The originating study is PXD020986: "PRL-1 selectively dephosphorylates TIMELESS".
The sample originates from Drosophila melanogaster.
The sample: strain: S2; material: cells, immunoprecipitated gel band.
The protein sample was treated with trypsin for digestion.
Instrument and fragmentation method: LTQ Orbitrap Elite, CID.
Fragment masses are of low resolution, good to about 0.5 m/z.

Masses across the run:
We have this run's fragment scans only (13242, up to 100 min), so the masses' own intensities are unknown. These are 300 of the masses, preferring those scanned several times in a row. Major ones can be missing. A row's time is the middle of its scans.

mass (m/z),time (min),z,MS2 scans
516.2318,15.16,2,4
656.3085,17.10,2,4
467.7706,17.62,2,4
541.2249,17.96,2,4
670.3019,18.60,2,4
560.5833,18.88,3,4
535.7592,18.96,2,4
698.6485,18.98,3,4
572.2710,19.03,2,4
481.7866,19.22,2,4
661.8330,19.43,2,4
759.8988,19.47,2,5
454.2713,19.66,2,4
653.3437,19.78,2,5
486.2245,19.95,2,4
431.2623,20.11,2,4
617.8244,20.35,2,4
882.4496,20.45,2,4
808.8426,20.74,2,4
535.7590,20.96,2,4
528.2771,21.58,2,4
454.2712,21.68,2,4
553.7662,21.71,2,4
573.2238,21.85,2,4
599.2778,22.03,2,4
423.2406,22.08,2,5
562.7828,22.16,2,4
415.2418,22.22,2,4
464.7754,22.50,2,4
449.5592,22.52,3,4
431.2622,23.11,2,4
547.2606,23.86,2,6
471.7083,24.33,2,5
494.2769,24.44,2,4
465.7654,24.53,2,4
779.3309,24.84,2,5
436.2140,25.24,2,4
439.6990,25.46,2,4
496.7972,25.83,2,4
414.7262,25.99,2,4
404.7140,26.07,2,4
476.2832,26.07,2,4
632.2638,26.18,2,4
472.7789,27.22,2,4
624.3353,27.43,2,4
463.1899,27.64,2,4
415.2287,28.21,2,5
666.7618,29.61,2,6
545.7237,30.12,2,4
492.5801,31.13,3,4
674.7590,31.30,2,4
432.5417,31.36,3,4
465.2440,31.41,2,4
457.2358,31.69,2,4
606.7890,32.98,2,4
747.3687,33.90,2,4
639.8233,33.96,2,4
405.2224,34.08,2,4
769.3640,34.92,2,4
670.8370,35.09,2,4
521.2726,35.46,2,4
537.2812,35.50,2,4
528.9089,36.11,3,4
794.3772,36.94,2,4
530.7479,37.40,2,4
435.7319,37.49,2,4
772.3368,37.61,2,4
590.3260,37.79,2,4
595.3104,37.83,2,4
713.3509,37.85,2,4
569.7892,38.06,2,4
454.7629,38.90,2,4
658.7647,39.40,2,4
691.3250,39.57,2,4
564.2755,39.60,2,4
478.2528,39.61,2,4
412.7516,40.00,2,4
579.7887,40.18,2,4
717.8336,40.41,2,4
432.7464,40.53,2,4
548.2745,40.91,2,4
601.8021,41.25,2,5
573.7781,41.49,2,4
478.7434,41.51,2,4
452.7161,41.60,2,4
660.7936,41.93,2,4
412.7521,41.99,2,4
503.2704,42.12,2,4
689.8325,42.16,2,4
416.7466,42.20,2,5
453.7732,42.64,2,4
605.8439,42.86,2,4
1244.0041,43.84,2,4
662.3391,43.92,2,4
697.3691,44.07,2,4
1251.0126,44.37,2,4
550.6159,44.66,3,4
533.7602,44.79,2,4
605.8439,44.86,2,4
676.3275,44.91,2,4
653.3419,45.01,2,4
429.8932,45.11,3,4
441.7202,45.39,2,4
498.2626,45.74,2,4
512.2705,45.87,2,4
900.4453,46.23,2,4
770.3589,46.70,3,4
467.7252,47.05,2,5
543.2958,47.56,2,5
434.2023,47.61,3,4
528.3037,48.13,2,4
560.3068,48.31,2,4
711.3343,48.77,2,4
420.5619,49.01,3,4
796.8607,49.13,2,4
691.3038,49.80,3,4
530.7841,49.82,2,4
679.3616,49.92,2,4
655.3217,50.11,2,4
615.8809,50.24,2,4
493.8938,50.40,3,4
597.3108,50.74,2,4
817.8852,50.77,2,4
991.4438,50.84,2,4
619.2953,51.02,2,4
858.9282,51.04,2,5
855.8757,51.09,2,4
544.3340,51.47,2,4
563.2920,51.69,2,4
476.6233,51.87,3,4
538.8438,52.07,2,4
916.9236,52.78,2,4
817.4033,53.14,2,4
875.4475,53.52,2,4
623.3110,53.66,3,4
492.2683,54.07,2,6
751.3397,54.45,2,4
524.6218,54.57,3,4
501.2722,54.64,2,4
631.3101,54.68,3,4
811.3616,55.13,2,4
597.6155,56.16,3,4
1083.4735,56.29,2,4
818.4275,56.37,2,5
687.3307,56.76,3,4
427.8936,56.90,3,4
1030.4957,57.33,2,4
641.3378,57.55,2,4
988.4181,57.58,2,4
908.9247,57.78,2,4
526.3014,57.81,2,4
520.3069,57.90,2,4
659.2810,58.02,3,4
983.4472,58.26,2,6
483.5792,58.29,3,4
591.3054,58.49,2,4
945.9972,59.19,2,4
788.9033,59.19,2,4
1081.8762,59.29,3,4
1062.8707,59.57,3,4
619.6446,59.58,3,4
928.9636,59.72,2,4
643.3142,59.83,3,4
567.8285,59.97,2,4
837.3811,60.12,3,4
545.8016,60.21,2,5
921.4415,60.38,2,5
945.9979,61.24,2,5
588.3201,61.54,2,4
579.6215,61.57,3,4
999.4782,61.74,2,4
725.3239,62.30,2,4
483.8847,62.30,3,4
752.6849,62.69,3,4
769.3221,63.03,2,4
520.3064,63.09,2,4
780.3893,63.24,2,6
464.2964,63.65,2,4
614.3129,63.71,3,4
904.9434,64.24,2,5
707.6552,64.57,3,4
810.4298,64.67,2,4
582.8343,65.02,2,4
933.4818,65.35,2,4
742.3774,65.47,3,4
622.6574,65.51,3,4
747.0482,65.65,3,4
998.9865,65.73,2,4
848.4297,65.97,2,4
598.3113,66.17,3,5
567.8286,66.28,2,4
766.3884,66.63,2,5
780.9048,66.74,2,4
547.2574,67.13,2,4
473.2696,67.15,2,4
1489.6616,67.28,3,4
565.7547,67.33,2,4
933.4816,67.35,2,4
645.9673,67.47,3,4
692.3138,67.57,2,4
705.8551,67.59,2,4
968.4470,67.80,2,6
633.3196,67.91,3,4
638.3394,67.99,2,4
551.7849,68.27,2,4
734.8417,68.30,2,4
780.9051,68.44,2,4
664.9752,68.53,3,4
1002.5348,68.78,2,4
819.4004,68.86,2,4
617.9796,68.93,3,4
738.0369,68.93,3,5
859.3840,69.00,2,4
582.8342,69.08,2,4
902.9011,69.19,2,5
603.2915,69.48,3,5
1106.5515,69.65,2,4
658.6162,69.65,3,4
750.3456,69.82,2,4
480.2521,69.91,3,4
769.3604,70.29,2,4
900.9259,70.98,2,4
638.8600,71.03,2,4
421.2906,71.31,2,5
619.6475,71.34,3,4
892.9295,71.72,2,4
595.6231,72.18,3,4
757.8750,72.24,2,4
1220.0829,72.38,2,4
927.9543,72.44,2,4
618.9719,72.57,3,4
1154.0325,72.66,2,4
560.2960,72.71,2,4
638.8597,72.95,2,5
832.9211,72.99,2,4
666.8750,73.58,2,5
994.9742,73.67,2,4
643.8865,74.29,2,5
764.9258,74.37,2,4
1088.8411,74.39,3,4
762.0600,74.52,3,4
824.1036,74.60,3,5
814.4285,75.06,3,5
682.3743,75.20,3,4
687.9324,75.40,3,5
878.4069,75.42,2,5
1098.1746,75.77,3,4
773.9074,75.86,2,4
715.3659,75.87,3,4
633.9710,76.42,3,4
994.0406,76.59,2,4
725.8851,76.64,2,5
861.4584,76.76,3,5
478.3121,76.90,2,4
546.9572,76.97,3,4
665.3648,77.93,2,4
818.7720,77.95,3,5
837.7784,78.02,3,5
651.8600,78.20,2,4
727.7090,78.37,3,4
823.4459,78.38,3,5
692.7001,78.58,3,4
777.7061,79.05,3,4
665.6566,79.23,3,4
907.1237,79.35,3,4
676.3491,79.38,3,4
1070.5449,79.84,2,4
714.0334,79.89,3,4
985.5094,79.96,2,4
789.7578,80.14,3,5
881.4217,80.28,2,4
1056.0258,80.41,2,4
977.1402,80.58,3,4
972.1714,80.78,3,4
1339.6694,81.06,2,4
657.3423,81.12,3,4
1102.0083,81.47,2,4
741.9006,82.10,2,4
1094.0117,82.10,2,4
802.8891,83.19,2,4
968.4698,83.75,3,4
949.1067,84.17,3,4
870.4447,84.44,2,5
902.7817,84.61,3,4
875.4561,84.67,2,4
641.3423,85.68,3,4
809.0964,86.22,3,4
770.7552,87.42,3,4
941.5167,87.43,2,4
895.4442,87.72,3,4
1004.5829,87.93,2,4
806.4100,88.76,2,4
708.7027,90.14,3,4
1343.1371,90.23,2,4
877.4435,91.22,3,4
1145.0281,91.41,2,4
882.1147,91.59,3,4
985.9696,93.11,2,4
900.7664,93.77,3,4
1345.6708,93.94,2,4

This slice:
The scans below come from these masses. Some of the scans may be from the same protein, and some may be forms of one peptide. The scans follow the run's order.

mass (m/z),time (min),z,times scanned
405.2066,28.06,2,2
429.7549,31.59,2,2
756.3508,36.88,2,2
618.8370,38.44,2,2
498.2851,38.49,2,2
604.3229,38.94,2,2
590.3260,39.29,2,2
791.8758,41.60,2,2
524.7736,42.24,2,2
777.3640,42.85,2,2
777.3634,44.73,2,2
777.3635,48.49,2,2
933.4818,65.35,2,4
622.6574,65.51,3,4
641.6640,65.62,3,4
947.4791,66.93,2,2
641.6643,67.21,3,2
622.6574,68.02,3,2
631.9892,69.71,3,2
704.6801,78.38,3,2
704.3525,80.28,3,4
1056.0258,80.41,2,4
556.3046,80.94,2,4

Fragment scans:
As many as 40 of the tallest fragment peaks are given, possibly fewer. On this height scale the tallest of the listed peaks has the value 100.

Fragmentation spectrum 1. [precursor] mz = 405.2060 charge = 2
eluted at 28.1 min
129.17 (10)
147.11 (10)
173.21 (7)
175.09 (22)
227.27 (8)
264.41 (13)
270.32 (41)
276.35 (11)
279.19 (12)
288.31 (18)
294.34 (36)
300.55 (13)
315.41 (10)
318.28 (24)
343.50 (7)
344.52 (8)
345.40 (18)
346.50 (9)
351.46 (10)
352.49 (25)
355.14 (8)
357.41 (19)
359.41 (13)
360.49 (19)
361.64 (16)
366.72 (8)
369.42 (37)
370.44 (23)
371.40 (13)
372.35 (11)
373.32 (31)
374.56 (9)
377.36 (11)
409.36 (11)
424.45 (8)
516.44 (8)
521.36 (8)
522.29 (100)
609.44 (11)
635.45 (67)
What each peak is:
- y1-18, 129.17
- y1 or a2, 147.11
- b2, 175.09
- b3-18, 270.32
- b3, 288.31
- y2, 294.34
- y5(2+), 318.28
- y3, 409.36
- b5, 516.44
- y4, 522.29
- y5, 635.45
Best candidate: SSLIN[Deamidated]M[Oxidation]K - very high, 99%

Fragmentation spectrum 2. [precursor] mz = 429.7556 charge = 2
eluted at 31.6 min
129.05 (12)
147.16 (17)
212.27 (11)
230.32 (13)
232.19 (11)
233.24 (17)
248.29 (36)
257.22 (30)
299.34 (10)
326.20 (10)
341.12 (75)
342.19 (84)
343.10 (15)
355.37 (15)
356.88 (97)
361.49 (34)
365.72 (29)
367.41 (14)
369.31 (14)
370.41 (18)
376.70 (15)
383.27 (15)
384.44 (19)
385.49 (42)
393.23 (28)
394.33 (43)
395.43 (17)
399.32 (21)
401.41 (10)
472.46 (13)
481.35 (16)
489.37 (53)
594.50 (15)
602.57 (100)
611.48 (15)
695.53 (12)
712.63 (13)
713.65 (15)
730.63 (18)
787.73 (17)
What each peak is:
- b2, 129.05
- y1, 147.16
- y2-18, 230.32
- y2, 248.29
- b3, 257.22
- y3, 361.49
- b4, 370.41
- y7(2+), 394.33
- y4-17, 472.46
- b5-17, 481.35
- y4, 489.37
- b6-17, 594.50
- y5, 602.57
- b6, 611.48
- b7-17, 695.53
- b7, 712.63
- y6-17, 713.65
- y6, 730.63
- y7, 787.73
Best candidate: AGQLQLTK - very high, 99%

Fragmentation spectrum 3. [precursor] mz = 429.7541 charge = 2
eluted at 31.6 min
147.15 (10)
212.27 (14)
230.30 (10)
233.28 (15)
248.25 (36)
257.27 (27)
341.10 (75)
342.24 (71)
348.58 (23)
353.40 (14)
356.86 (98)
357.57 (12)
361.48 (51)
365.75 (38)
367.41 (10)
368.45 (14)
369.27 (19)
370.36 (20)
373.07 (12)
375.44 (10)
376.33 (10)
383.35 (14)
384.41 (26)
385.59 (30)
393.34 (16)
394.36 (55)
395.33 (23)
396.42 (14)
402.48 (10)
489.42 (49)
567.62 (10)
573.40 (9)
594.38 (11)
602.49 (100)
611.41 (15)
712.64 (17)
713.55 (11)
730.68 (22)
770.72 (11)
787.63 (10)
Same precursor as scan 2 and at about the same time. Shared peaks include scan 2's y1, y2, y3, y4, y5, y6, y7 and y7(2+).
What each peak is:
- y1, 147.15
- y2-18, 230.30
- y2, 248.25
- b3, 257.27
- b4-17, 353.40
- y3, 361.48
- y6(2+), 365.75
- b4, 370.36
- y7(2+), 394.36
- y4, 489.42
- b6-17, 594.38
- y5, 602.49
- b6, 611.41
- b7 or y6-18, 712.64
- y6, 730.68
- y7, 787.63
Best candidate: AGQLQLTK - very high, 99%

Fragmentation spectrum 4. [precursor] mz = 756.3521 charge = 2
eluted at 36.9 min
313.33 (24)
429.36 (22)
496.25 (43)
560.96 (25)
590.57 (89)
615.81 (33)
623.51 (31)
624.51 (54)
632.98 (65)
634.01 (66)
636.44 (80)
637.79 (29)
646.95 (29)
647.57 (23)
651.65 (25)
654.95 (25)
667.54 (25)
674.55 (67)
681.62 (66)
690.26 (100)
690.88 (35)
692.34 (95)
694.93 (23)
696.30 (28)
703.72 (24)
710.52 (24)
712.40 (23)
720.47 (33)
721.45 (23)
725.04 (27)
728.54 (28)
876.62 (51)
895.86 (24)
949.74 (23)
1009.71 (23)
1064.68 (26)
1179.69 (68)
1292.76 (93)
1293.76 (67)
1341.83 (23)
What each peak is:
- b11(2+), 590.57
- b6, 636.44
- b12(2+), 646.95
- y8, 876.62
- b9, 949.74
- b10, 1064.68
- b11, 1179.69
- b12, 1292.76
- b12 iso1, 1293.76
- y12, 1341.83
Best candidate: GLVQHTPTDDDISN - very high, 99%

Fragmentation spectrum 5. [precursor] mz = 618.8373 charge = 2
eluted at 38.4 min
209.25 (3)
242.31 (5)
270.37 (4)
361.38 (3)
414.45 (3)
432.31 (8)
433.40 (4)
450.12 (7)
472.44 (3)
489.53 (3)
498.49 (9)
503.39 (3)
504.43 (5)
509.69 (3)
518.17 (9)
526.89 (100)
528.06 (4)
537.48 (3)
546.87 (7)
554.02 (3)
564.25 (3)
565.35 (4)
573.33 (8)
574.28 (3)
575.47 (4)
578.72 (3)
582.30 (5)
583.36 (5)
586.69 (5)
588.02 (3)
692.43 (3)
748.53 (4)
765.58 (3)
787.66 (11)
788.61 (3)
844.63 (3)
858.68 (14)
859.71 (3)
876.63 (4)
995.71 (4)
What each peak is:
- b2, 242.31
- b4-18, 432.31
- y4-17, 472.44
- y4, 489.53
- y9(2+), 498.49
- b7, 748.53
- y7, 787.66
- y7 iso1, 788.61
- y8, 858.68
- y8 iso1, 859.71
- b8, 876.63
- y9, 995.71
Best candidate: [Carbamidomethyl]-SPHAGQLQLTK - low, 45%; or SPH[Carbamidomethyl]AGQLQLTK - very low, 30%; or something unlisted - very low, 25%

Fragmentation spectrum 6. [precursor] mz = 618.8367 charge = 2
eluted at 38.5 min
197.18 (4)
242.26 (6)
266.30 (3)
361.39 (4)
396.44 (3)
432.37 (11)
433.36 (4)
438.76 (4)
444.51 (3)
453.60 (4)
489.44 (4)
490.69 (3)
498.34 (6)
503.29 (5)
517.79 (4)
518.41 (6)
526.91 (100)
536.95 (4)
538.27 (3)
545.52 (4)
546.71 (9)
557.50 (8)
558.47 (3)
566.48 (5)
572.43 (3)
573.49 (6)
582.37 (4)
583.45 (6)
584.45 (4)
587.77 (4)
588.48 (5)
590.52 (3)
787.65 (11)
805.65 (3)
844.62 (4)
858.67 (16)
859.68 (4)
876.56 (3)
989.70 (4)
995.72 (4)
What each peak is:
- b2, 242.26
- b4-18, 432.37
- y10(2+), 546.71
- y7, 787.65
- y8, 858.67
- b8, 876.56
- b9, 989.70
- y9, 995.72
Best candidate: [Carbamidomethyl]-SPHAGQLQLTK - moderate, 80%; or SPH[Carbamidomethyl]AGQLQLTK - very low, 5%; or something unlisted - very low, 15%

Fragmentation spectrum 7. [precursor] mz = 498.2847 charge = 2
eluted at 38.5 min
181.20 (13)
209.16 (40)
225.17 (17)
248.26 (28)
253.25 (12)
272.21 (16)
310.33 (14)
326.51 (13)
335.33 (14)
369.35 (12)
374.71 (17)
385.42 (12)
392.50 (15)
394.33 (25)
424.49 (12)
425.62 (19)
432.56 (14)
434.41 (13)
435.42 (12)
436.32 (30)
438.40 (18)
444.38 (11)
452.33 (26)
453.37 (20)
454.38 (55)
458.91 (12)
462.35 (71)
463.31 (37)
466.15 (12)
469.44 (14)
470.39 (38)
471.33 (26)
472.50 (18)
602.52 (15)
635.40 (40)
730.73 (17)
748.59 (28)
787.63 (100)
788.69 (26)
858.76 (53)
Compared with scan 2, this peptide measures about 137.06 Da heavier. Shared peaks include that scan's y5, y6 and y7. Shifted by that mass: scan 2's b3 to 394.33 (b4 here), b6 to 748.59 (b7 here).
What each peak is:
- a2, 181.20
- b2, 209.16
- y2 or b3-18, 248.26
- b4, 394.33
- y5, 602.52
- b6, 635.40
- y6, 730.73
- b7, 748.59
- y7, 787.63
- y7 iso1, 788.69
- y8, 858.76
Best candidate: HAGQLQLTK - very high, 99%

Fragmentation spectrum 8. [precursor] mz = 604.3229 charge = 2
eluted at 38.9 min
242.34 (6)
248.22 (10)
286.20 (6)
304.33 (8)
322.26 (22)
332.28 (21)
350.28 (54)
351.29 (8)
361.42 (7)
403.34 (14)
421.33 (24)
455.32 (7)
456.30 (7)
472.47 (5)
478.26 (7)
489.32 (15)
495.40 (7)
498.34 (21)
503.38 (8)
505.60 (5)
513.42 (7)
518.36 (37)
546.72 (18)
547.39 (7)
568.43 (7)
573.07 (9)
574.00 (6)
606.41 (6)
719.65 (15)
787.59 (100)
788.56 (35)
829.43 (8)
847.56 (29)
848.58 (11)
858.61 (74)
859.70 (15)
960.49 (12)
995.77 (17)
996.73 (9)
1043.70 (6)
What each peak is:
- y2, 248.22
- a3, 322.26
- b3-18, 332.28
- b3, 350.28
- b3 iso1, 351.29
- y3, 361.42
- b4-18, 403.34
- b4, 421.33
- y4-17, 472.47
- b5, 478.26
- y4 or y9-18(2+), 489.32
- y9(2+), 498.34
- b6, 606.41
- y7, 787.59
- y7 iso1, 788.56
- b8-18, 829.43
- b8, 847.56
- b8 iso1, 848.58
- y8, 858.61
- y8 iso1, 859.70
- b9, 960.49
- y9, 995.77
- y9 iso1, 996.73
- b10-18, 1043.70
Best candidate: [Formyl]-SPHAGQLQLTK - low, 45%; or S[Formyl]PHAGQLQLTK - low, 45%

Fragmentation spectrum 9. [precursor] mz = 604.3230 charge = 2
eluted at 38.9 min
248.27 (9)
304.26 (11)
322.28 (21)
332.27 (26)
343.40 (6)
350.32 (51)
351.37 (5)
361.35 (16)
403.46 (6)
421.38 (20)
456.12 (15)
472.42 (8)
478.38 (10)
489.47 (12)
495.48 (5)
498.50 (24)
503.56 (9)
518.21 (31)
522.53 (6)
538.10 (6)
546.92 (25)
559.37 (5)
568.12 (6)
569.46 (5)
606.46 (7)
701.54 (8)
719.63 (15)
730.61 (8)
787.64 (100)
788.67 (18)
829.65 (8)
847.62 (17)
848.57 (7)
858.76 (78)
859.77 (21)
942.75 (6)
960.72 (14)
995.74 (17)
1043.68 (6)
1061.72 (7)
Compared with scan 7, the neutral mass is about 212.08 Da heavier. Recurring here: that scan's y6, y7 and y8. Shifted by that mass: scan 7's b2 to 421.38 (b4 here), b4 to 606.46 (b6 here), b6 to 847.62 (b8 here), b7 to 960.72 (b9 here).
What each peak is:
- y2, 248.27
- a3, 322.28
- b3-18, 332.27
- y3-18, 343.40
- b3, 350.32
- b3 iso1, 351.37
- y3, 361.35
- b4-18, 403.46
- b4, 421.38
- y4-17, 472.42
- b5, 478.38
- y4, 489.47
- y9(2+), 498.50
- y10-18(2+), 538.10
- y10(2+), 546.92
- b6, 606.46
- b7-18, 701.54
- b7, 719.63
- y6, 730.61
- y7, 787.64
- y7 iso1, 788.67
- b8-18, 829.65
- b8, 847.62
- b8 iso1, 848.57
- y8, 858.76
- y8 iso1, 859.77
- b9-18, 942.75
- b9, 960.72
- y9, 995.74
- b10-18, 1043.68
- b10, 1061.72
Best candidate: [Formyl]-SPHAGQLQLTK - moderate, 65%; or S[Formyl]PHAGQLQLTK - very low, 20%

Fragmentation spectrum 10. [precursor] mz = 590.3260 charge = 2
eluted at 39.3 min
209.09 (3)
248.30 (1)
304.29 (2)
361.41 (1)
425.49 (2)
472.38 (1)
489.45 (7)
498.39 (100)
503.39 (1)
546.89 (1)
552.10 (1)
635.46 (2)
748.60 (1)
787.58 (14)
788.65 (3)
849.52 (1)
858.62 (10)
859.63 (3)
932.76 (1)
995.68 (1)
Relative to scan 2, the neutral mass is about 321.14 Da heavier. The peaks in common include scan 2's y2, y3, y4 and y7.
What each peak is:
- y2, 248.30
- b3-18, 304.29
- y3, 361.41
- y4, 489.45
- y9(2+), 498.39
- y7, 787.58
- y7 iso1, 788.65
- y8, 858.62
- y8 iso1, 859.63
Best candidate: SPHAGQLQLTK - very high, 99%

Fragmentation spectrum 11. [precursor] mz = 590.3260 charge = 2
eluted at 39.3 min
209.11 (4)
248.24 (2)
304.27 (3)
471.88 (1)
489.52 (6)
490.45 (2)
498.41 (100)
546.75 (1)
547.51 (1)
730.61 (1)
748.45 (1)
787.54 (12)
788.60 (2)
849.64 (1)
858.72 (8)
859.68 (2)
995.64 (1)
Same precursor as scan 10 and at about the same time. The peaks in common include scan 10's y2, y7, y8 and y9(2+).
What each peak is:
- y2, 248.24
- b3-18, 304.27
- y9(2+), 498.41
- y7, 787.54
- y7 iso1, 788.60
- y8, 858.72
- y8 iso1, 859.68
Best candidate: SPHAGQLQLTK - very high, 99%

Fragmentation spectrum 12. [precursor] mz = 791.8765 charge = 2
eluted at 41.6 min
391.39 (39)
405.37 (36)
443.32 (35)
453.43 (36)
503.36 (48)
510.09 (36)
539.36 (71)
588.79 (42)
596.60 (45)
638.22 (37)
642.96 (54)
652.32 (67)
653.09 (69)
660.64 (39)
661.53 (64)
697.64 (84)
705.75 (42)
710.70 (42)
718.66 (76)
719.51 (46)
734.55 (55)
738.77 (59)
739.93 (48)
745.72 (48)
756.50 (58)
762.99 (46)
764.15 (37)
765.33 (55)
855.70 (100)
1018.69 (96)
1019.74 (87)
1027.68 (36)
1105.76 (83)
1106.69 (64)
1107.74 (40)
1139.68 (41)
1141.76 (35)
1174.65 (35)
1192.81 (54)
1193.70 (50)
What each peak is:
- b3, 391.39
- y5, 503.36
- y9(2+), 510.09
- y12(2+), 661.53
- y6, 697.64
- y13(2+), 718.66
- y8, 855.70
- y9, 1018.69
- y10, 1105.76
- y10 iso1, 1106.69
- y11, 1192.81
- y11 iso1, 1193.70
Best candidate: FNESSYASH[Carbamidomethyl]VSAVK - moderate, 75%; or something unlisted - very low, 25%

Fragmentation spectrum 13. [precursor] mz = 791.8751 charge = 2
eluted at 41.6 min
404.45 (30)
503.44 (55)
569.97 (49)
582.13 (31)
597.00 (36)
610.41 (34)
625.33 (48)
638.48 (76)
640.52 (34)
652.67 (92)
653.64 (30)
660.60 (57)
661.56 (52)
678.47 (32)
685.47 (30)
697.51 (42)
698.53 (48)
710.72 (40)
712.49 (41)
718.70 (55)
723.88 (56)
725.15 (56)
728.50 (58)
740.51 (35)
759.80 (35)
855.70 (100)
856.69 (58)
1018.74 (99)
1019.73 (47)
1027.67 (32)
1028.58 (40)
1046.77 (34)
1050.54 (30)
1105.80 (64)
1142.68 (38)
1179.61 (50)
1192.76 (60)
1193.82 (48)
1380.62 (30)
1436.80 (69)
What each peak is:
- y4, 404.45
- y5, 503.44
- y11(2+), 597.00
- y6, 697.51
- y13(2+), 718.70
- b6, 728.50
- y8, 855.70
- y8 iso1, 856.69
- y9, 1018.74
- y9 iso1, 1019.73
- y10, 1105.80
- b10, 1179.61
- y11, 1192.76
- y11 iso1, 1193.82
- b13, 1436.80
Best candidate: FNESSYASH[Carbamidomethyl]VSAVK - moderate, 70%; or something unlisted - very low, 30%

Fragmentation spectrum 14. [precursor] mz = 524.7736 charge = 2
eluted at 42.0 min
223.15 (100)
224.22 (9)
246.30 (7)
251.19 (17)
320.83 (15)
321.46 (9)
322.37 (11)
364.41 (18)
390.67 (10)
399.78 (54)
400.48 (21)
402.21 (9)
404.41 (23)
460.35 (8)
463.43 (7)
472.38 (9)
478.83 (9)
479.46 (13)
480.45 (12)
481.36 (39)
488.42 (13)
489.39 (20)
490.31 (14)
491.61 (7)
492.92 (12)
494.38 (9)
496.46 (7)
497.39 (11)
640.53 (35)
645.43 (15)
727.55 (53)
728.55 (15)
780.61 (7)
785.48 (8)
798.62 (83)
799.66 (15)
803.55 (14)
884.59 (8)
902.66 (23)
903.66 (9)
What each peak is:
- a2, 223.15
- y2, 246.30
- b2, 251.19
- y6(2+), 320.83
- b3, 322.37
- y7(2+), 364.41
- y8(2+), 399.78
- y4, 404.41
- y9(2+), 481.36
- y6, 640.53
- b6, 645.43
- y7, 727.55
- y7 iso1, 728.55
- y8-18, 780.61
- b8-18, 785.48
- y8, 798.62
- y8 iso1, 799.66
- b8, 803.55
- b9-18, 884.59
- b9, 902.66
- b9 iso1, 903.66
Best candidate: SYASHVSAVK - very high, 99%

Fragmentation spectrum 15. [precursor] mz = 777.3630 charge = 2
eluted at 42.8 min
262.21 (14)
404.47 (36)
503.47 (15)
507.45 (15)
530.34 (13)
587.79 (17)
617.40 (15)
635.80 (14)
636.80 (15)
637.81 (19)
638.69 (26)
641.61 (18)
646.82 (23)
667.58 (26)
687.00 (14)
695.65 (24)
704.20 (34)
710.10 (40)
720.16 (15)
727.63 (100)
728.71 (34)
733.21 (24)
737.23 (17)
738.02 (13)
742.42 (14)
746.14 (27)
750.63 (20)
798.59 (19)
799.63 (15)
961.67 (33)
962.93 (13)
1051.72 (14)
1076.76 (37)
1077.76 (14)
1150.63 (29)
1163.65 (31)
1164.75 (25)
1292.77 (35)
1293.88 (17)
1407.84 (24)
Compared with scan 14, this peptide measures about 505.18 Da heavier. Recurring here: scan 14's y4, y7 and y8. Shifted by that mass: scan 14's b6 to 1150.63 (b10 here), b9 to 1407.84 (b13 here).
What each peak is:
- b2, 262.21
- y4, 404.47
- y5, 503.47
- y13(2+), 704.20
- y7, 727.63
- y7 iso1, 728.71
- y8, 798.59
- y9, 961.67
- b9, 1051.72
- y10, 1076.76
- y10 iso1, 1077.76
- b10, 1150.63
- y11, 1163.65
- y11 iso1, 1164.75
- y12, 1292.77
- y12 iso1, 1293.88
- b13, 1407.84
Best candidate: FNESS[Formyl]YASHVSAVK - moderate, 80%; or FNES[Formyl]SYASHVSAVK - very low, 10%

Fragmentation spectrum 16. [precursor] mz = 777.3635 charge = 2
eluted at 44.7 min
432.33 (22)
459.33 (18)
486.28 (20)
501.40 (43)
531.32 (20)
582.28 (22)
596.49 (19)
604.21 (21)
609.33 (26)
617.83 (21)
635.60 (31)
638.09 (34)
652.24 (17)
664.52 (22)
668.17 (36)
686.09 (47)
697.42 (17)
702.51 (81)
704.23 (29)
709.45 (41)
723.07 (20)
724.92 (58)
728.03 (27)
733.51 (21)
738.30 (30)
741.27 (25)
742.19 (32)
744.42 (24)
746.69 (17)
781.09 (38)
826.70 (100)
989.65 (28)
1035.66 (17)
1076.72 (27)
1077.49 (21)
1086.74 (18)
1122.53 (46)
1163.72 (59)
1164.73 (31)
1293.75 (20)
What each peak is:
- y4, 432.33
- y5, 531.32
- y11(2+), 582.28
- y13(2+), 704.23
- y8, 826.70
- y9, 989.65
- y10, 1076.72
- b10, 1122.53
- y11, 1163.72
- y11 iso1, 1164.73
Best candidate: FNESSYASHVS[Formyl]AVK - high, 85%; or something unlisted - very low, 15%

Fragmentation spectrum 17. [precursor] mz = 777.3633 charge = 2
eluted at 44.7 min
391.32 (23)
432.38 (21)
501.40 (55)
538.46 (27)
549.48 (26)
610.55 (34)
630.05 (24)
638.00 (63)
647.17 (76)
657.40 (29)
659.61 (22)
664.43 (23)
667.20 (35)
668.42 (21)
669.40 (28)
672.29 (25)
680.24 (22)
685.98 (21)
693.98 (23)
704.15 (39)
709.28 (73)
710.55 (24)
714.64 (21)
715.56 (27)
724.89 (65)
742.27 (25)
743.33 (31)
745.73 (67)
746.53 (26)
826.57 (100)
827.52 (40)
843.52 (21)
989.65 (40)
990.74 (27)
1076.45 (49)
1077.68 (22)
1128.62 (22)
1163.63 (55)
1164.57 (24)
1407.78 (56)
The same precursor as scan 16 and at about the same time. Shared peaks include that scan's y4, y8, y9, y10, y11 and y13(2+).
What each peak is:
- b3, 391.32
- y4, 432.38
- y12(2+), 647.17
- y13(2+), 704.15
- y8, 826.57
- y8 iso1, 827.52
- y9, 989.65
- y9 iso1, 990.74
- y10, 1076.45
- y11, 1163.63
- y11 iso1, 1164.57
- b13, 1407.78
Best candidate: FNESSYASHVS[Formyl]AVK - high, 85%; or something unlisted - very low, 15%

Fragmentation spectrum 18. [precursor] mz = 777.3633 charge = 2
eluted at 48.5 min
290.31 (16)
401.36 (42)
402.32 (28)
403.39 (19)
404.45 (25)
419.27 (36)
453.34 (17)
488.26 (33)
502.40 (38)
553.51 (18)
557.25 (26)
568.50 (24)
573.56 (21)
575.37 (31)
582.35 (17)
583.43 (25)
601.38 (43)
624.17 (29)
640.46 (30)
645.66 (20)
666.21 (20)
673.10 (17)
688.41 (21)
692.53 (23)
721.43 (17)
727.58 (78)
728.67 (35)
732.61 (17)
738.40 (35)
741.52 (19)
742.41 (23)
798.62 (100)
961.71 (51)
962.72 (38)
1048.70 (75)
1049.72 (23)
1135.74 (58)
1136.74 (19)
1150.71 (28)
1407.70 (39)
Compared with scan 14, the neutral mass is about 505.18 Da heavier. Shared peaks include that scan's y4, y6, y7 and y8. Shifted by that mass: that scan's b6 to 1150.71 (b10 here), b9 to 1407.70 (b13 here).
What each peak is:
- b2, 290.31
- b3-18, 401.36
- y4, 404.45
- b3, 419.27
- b4-18, 488.26
- y11(2+), 568.50
- b5-18, 575.37
- y12-18(2+), 624.17
- y6, 640.46
- y7, 727.58
- y7 iso1, 728.67
- b6-18, 738.40
- y8, 798.62
- y9, 961.71
- y9 iso1, 962.72
- y10, 1048.70
- y10 iso1, 1049.72
- y11, 1135.74
- y11 iso1, 1136.74
- b10, 1150.71
- b13, 1407.70
Best candidate: [Formyl]-FNESSYASHVSAVK - moderate, 70%; or something unlisted - very low, 30%

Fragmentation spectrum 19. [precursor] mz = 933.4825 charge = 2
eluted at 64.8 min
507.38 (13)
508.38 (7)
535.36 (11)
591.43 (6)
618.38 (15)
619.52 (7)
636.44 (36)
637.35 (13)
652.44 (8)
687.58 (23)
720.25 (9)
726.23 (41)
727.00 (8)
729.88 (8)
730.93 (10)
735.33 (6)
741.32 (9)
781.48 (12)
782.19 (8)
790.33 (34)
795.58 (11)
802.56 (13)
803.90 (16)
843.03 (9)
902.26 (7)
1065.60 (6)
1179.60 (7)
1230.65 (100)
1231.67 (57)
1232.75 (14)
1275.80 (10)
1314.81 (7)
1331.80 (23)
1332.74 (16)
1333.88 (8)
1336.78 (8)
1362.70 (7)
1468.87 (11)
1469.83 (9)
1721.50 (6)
Against scan 4, this peptide measures about 354.26 Da heavier. Shared peaks include scan 4's b6 and b11. Shifted by that mass: scan 4's y8 to 1230.65 (y11 here).
What each peak is:
- a5, 507.38
- b5, 535.36
- b6-18, 618.38
- b6, 636.44
- b6 iso1, 637.35
- y6, 687.58
- y13-18(2+), 726.23
- y7, 802.56
- b15(2+), 803.90
- b11, 1179.60
- y11, 1230.65
- y11 iso1, 1231.67
- y12-17, 1314.81
- y12, 1331.80
- y12 iso1, 1332.74
- b13-17, 1362.70
- y13, 1468.87
- y13 iso1, 1469.83
Best candidate: GLVQHTPTDDDISNLLK - high, 90%

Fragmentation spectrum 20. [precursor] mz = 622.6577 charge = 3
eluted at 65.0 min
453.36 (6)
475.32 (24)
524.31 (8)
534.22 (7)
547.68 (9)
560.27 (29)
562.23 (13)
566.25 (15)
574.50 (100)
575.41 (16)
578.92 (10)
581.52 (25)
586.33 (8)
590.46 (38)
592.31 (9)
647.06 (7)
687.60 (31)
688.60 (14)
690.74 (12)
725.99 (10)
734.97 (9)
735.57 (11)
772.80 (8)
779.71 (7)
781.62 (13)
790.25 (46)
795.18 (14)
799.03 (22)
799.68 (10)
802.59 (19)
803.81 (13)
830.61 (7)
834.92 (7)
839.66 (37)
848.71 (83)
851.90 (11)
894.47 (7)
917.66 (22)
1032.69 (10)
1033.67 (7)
What each peak is:
- b9(2+), 475.32
- y15(3+), 566.25
- y5, 574.50
- y5 iso1, 575.41
- b11-18(2+), 581.52
- b11(2+), 590.46
- b12(2+), 647.06
- y6, 687.60
- y6 iso1, 688.60
- b13(2+), 690.74
- y13-18(2+), 725.99
- y13(2+), 734.97
- y14-18(2+), 790.25
- b15-18(2+), 795.18
- y14(2+), 799.03
- y7, 802.59
- y15-18(2+), 839.66
- y15(2+), 848.71
- y8, 917.66
- y9, 1032.69
- y9 iso1, 1033.67
Best candidate: GLVQHTPTDDDISNLLK - very high, 99%

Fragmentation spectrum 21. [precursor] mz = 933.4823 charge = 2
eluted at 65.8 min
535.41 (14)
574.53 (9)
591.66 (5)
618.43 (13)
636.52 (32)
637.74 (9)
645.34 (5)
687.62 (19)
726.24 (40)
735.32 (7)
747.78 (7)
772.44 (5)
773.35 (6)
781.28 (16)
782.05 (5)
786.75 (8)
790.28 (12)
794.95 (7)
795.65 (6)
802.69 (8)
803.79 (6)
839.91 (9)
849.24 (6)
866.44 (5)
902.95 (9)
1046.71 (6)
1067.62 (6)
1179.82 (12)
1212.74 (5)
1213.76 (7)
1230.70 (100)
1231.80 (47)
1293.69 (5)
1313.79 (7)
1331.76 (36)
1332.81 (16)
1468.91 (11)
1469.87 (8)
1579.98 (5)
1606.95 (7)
The same precursor as scan 19. Recurring here: scan 19's b5, b6, b11, y6, y7, y11, y12 and y13.
What each peak is:
- b5, 535.41
- y5, 574.53
- b6-18, 618.43
- b6, 636.52
- y6, 687.62
- y13-18(2+), 726.24
- y13(2+), 735.32
- y14-18(2+), 790.28
- y7, 802.69
- b10-18, 1046.71
- b11, 1179.82
- y11-18, 1212.74
- y11-17, 1213.76
- y11, 1230.70
- y11 iso1, 1231.80
- y12-18, 1313.79
- y12, 1331.76
- y12 iso1, 1332.81
- y13, 1468.91
- y13 iso1, 1469.87
- y14-17, 1579.98
- b15, 1606.95
Best candidate: GLVQHTPTDDDISNLLK - very high, 99%

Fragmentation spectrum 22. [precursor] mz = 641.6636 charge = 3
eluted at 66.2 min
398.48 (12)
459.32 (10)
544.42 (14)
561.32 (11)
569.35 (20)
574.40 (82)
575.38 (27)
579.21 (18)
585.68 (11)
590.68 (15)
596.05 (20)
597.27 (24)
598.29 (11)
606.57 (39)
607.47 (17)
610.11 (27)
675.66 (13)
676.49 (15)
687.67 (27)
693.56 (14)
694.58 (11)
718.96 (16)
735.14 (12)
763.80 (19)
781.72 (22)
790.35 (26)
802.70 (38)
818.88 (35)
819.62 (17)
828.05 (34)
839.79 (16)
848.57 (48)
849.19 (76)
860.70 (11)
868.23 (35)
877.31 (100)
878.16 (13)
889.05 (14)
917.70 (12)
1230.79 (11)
What each peak is: none made
Best candidate: none found

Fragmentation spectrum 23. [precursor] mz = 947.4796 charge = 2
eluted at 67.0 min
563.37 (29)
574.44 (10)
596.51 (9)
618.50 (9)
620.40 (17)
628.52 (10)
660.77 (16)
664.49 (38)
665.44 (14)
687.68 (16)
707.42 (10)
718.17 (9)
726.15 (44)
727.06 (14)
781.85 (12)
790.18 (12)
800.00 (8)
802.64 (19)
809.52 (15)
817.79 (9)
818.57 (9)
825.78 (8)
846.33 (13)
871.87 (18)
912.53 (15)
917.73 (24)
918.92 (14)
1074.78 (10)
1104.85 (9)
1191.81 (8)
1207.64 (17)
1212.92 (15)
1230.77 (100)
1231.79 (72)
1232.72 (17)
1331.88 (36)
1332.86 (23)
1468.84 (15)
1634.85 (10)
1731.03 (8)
Compared with scan 20, the neutral mass is about 27.99 Da heavier. Recurring here: that scan's y5, y6, y7 and y8.
What each peak is:
- b5, 563.37
- y5, 574.44
- b6, 664.49
- b6 iso1, 665.44
- y6, 687.68
- y13-18(2+), 726.15
- y14-18(2+), 790.18
- y7, 802.64
- y8, 917.73
- y8 iso1, 918.92
- b11, 1207.64
- y11, 1230.77
- y11 iso1, 1231.79
- y12, 1331.88
- y12 iso1, 1332.86
- y13, 1468.84
- b15, 1634.85
- b16-17, 1731.03
Best candidate: [Formyl]-GLVQHTPTDDDISNLLK - moderate, 70%; or something unlisted - very low, 30%

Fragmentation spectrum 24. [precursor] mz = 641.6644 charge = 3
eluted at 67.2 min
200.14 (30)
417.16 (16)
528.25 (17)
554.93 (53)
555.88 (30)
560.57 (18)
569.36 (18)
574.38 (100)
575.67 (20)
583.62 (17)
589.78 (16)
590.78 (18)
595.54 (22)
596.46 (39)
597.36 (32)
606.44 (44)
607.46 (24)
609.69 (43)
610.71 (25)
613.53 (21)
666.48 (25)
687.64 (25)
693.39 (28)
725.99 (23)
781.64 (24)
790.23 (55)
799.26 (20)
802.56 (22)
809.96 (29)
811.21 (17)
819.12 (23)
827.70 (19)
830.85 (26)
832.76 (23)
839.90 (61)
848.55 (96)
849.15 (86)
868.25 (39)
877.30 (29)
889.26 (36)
Compared with scan 20, this peptide measures about 57.02 Da heavier. Shared peaks include scan 20's y5, y6, y7, y14(2+) and y15(2+).
What each peak is:
- a2, 200.14
- y5, 574.38
- y12(2+) or b12-18(2+), 666.48
- y6, 687.64
- b6, 693.39
- y13-18(2+), 725.99
- y14(2+), 799.26
- y7, 802.56
- b15(2+), 832.76
- y15(2+), 848.55
- b16(2+), 889.26
Best candidate: [Carbamidomethyl]-GLVQHTPTDDDISNLLK - low, 60%; or GLVQH[Carbamidomethyl]TPTDDDISNLLK - very low, 10%; or something unlisted - very low, 30%

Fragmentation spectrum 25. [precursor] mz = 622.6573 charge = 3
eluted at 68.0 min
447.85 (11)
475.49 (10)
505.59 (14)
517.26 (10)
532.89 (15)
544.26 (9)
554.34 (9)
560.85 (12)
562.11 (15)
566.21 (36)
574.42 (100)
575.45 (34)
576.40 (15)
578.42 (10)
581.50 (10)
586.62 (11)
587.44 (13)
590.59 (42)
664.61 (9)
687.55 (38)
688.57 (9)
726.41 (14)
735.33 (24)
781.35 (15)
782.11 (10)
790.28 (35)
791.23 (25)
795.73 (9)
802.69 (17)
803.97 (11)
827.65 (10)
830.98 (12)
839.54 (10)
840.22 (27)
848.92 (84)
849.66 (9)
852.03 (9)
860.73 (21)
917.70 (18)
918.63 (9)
Same neutral mass as scan 21, at another charge, but 2 min later. Shared peaks include scan 21's y5, y6, y7 and y13(2+).
What each peak is:
- b9(2+), 475.49
- b10(2+), 532.89
- y15(3+), 566.21
- y5, 574.42
- y5 iso1, 575.45
- b11(2+), 590.59
- y6, 687.55
- y6 iso1, 688.57
- y13(2+), 735.33
- y7, 802.69
- b15(2+), 803.97
- y15(2+), 848.92
- b16(2+), 860.73
- y8, 917.70
- y8 iso1, 918.63
Best candidate: GLVQHTPTDDDISNLLK - very high, 99%

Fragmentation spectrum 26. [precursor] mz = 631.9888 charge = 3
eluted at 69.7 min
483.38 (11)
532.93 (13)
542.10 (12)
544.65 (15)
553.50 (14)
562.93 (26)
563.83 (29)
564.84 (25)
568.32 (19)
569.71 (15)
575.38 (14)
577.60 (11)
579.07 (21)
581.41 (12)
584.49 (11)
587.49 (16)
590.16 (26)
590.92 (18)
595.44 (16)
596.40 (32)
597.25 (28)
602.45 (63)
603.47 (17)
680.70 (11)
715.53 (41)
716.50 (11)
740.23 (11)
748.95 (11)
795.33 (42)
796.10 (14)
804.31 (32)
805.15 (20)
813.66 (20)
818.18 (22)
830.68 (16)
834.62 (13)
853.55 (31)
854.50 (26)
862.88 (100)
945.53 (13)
Relative to scan 20, this peptide measures about 27.99 Da heavier. Shifted by that mass, divided by the ion's charge: scan 20's y5 to 602.45, y6 to 715.53, y7 to 830.68, y8 to 945.53, y13(2+) to 748.95.
What each peak is:
- b10(2+), 532.93
- y10(2+) or b11-18(2+), 581.41
- y5, 602.45
- y5 iso1, 603.47
- y12(2+), 680.70
- y6, 715.53
- y6 iso1, 716.50
- y13(2+), 748.95
- b15(2+), 818.18
- y7, 830.68
- b8, 834.62
- y15(2+), 862.88
- y8, 945.53
Best candidate: GLVQHTPTDDDIS[Formyl]NLLK - high, 85%; or something unlisted - very low, 15%

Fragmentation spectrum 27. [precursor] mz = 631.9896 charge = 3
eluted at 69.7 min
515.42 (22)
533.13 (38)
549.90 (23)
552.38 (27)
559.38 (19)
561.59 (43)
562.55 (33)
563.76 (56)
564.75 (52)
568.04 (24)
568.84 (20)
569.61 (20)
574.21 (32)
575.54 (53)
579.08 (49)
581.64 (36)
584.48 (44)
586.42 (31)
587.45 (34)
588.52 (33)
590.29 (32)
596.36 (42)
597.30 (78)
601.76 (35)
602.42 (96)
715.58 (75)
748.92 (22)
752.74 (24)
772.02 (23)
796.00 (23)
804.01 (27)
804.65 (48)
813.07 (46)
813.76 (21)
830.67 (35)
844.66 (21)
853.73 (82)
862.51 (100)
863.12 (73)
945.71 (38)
The same precursor as scan 26 and at about the same time. The peaks in common include that scan's b10(2+), y5, y6, y7, y8, y13(2+) and y15(2+).
What each peak is:
- b10(2+), 533.13
- y10(2+), 581.64
- b11(2+), 590.29
- y5, 602.42
- y6, 715.58
- y13(2+), 748.92
- b14-18(2+), 752.74
- y14-18(2+), 804.01
- y14(2+), 813.07
- y7, 830.67
- y15(2+), 862.51
- y8, 945.71
Best candidate: GLVQHTPTDDDIS[Formyl]NLLK - low, 50%; or something unlisted - low, 50%

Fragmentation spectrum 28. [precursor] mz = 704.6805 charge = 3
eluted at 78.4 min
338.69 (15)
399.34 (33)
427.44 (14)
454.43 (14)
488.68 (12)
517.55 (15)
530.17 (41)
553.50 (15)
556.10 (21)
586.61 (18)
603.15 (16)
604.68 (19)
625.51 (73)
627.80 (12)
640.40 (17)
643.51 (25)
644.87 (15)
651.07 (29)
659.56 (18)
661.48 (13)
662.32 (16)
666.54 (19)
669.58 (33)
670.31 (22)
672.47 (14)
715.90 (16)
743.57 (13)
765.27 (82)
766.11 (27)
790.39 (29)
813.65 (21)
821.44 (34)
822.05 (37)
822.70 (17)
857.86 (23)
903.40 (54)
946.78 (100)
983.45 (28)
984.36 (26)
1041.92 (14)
What each peak is:
- y9(2+), 530.17
- y10(2+), 586.61
- y11(2+), 651.07
- b11(2+), 669.58
- y13(2+), 765.27
- b13(2+), 790.39
- y14(2+), 821.44
- y15(2+), 903.40
- y16(2+), 946.78
- b17(2+), 983.45
Best candidate: GYSYLVEELHM[Oxidation]QLLSN[Deamidated]AK - moderate, 80%; or GYSYLVEELHM[Oxidation]Q[Deamidated]LLSNAK - very low, 10%

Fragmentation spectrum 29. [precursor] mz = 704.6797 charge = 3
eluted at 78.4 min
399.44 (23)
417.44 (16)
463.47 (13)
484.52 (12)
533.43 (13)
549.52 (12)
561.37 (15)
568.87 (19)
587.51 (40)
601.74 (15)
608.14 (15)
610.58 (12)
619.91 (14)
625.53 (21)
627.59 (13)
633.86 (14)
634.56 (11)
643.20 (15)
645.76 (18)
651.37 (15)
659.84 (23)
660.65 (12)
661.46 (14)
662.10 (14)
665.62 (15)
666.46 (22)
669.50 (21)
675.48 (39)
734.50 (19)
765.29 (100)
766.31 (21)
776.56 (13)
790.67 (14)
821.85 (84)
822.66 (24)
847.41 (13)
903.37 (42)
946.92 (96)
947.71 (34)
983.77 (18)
What each peak is:
- b10-18(2+), 587.51
- b12(2+), 734.50
- y13(2+), 765.29
- y14(2+), 821.85
- b14(2+), 847.41
- y15(2+), 903.37
- y16(2+), 946.92
- b17(2+), 983.77
Best candidate: GYSYLVEELHM[Oxidation]Q[Deamidated]LLSNAK - low, 55%; or GYSYLVEELHM[Oxidation]QLLSN[Deamidated]AK - low, 40%

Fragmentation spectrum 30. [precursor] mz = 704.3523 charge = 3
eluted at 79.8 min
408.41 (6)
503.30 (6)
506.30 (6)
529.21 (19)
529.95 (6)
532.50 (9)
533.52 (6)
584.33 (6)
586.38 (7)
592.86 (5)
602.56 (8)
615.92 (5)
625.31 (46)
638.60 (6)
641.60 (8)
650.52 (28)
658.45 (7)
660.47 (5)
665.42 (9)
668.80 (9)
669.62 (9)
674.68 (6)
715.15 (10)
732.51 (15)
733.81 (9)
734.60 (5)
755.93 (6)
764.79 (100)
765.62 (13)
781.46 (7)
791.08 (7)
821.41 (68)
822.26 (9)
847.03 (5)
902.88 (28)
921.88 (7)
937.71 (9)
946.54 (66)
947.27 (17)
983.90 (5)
What each peak is:
- y9(2+), 529.21
- y5, 532.50
- b5, 584.33
- y11(2+), 650.52
- b6-18, 665.42
- b11(2+), 669.62
- y12(2+), 715.15
- b12(2+), 733.81
- y13(2+), 764.79
- y14(2+), 821.41
- b14(2+), 847.03
- y15(2+), 902.88
- b16(2+), 947.27
Best candidate: GYSYLVEELHM[Oxidation]QLLSNAK - very high, 99%

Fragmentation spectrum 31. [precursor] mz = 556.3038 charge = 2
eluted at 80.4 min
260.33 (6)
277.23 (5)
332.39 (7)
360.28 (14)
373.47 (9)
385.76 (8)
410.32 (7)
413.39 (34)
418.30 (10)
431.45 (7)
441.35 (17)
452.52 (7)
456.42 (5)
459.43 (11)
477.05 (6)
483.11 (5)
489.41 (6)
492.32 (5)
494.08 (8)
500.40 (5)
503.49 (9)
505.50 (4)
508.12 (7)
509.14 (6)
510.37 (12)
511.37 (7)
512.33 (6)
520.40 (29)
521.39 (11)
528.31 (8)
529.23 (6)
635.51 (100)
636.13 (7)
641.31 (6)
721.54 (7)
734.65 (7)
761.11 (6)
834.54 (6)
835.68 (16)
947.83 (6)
What each peak is:
- y2, 260.33
- b2, 277.23
- b3-18, 360.28
- y3, 373.47
- y7(2+), 418.30
- b4-18, 459.43
- y4-17, 503.49
- y4, 520.40
- y4 iso1, 521.39
- y5, 635.51
- b6-18, 721.54
- y6, 734.65
- b7-18, 834.54
- y7, 835.68
Best candidate: EFTVDFLLK - very high, 99%

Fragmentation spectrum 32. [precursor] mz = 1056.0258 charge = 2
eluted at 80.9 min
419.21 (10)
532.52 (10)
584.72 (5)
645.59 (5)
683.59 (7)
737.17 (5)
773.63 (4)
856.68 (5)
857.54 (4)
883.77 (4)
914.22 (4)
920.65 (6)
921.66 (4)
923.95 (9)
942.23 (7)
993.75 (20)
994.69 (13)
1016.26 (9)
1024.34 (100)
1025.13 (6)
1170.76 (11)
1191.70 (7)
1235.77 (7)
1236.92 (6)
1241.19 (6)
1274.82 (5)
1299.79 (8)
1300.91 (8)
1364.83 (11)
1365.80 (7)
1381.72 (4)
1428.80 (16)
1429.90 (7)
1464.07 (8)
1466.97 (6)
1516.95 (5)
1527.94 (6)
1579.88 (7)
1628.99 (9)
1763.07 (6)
What each peak is:
- y4, 419.21
- y5, 532.52
- y6, 645.59
- b6, 683.59
- y7, 773.63
- y8, 920.65
- y8 iso1, 921.66
- y10, 1170.76
- b10, 1191.70
- y11, 1299.79
- y11 iso1, 1300.91
- y12, 1428.80
- y12 iso1, 1429.90
- b12, 1466.97
- y13, 1527.94
- b13, 1579.88
- b15-17, 1763.07
Best candidate: GYSYLVEELHM[Oxidation]QLLSNAK - very high, 99%

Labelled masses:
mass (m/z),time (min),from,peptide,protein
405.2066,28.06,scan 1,SSLIN[Deamidated]M[Oxidation]K,tim
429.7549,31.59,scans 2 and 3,AGQLQLTK,tim
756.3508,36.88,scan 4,GLVQHTPTDDDISN,tim
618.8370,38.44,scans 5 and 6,[Carbamidomethyl]-SPHAGQLQLTK (site uncertain),tim
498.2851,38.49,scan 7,HAGQLQLTK,tim
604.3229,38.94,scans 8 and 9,[Formyl]-SPHAGQLQLTK (site uncertain),tim
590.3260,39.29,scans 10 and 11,SPHAGQLQLTK,tim
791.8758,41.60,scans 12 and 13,FNESSYASH[Carbamidomethyl]VSAVK (uncertain),"tim, if the peptide is right"
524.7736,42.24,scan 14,SYASHVSAVK,tim
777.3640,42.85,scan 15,FNESS[Formyl]YASHVSAVK (site uncertain),tim
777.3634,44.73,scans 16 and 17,FNESSYASHVS[Formyl]AVK,tim
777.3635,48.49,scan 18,[Formyl]-FNESSYASHVSAVK (uncertain),"tim, if the peptide is right"
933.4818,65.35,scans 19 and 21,GLVQHTPTDDDISNLLK,tim
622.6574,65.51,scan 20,GLVQHTPTDDDISNLLK,tim
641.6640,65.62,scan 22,not assigned,-
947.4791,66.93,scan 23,[Formyl]-GLVQHTPTDDDISNLLK (uncertain),"tim, if the peptide is right"
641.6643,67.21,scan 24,[Carbamidomethyl]-GLVQHTPTDDDISNLLK (uncertain),"tim, if the peptide is right"
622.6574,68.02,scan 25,GLVQHTPTDDDISNLLK,tim
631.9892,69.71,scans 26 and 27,GLVQHTPTDDDIS[Formyl]NLLK,tim
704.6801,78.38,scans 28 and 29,GYSYLVEELHM[Oxidation]QLLSN[Deamidated]AK (site uncertain),tim
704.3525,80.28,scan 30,GYSYLVEELHM[Oxidation]QLLSNAK,tim
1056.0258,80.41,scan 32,GYSYLVEELHM[Oxidation]QLLSNAK,tim
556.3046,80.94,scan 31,EFTVDFLLK,tim

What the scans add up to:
- Scans 1, 2, 3, 4, 6, 7, 8, 9, 10, 11, 14, 15, 16, 17, 19, 20, 21, 25, 26, 28, 29, 30, 31 and 32: 10 peptides of Protein timeless (tim, P49021). These scans cover residues 451-464, 469-479 and 563-613 of its 1398 residues. Scans 5, 12, 13, 18, 23, 24 and 27 may belong here too.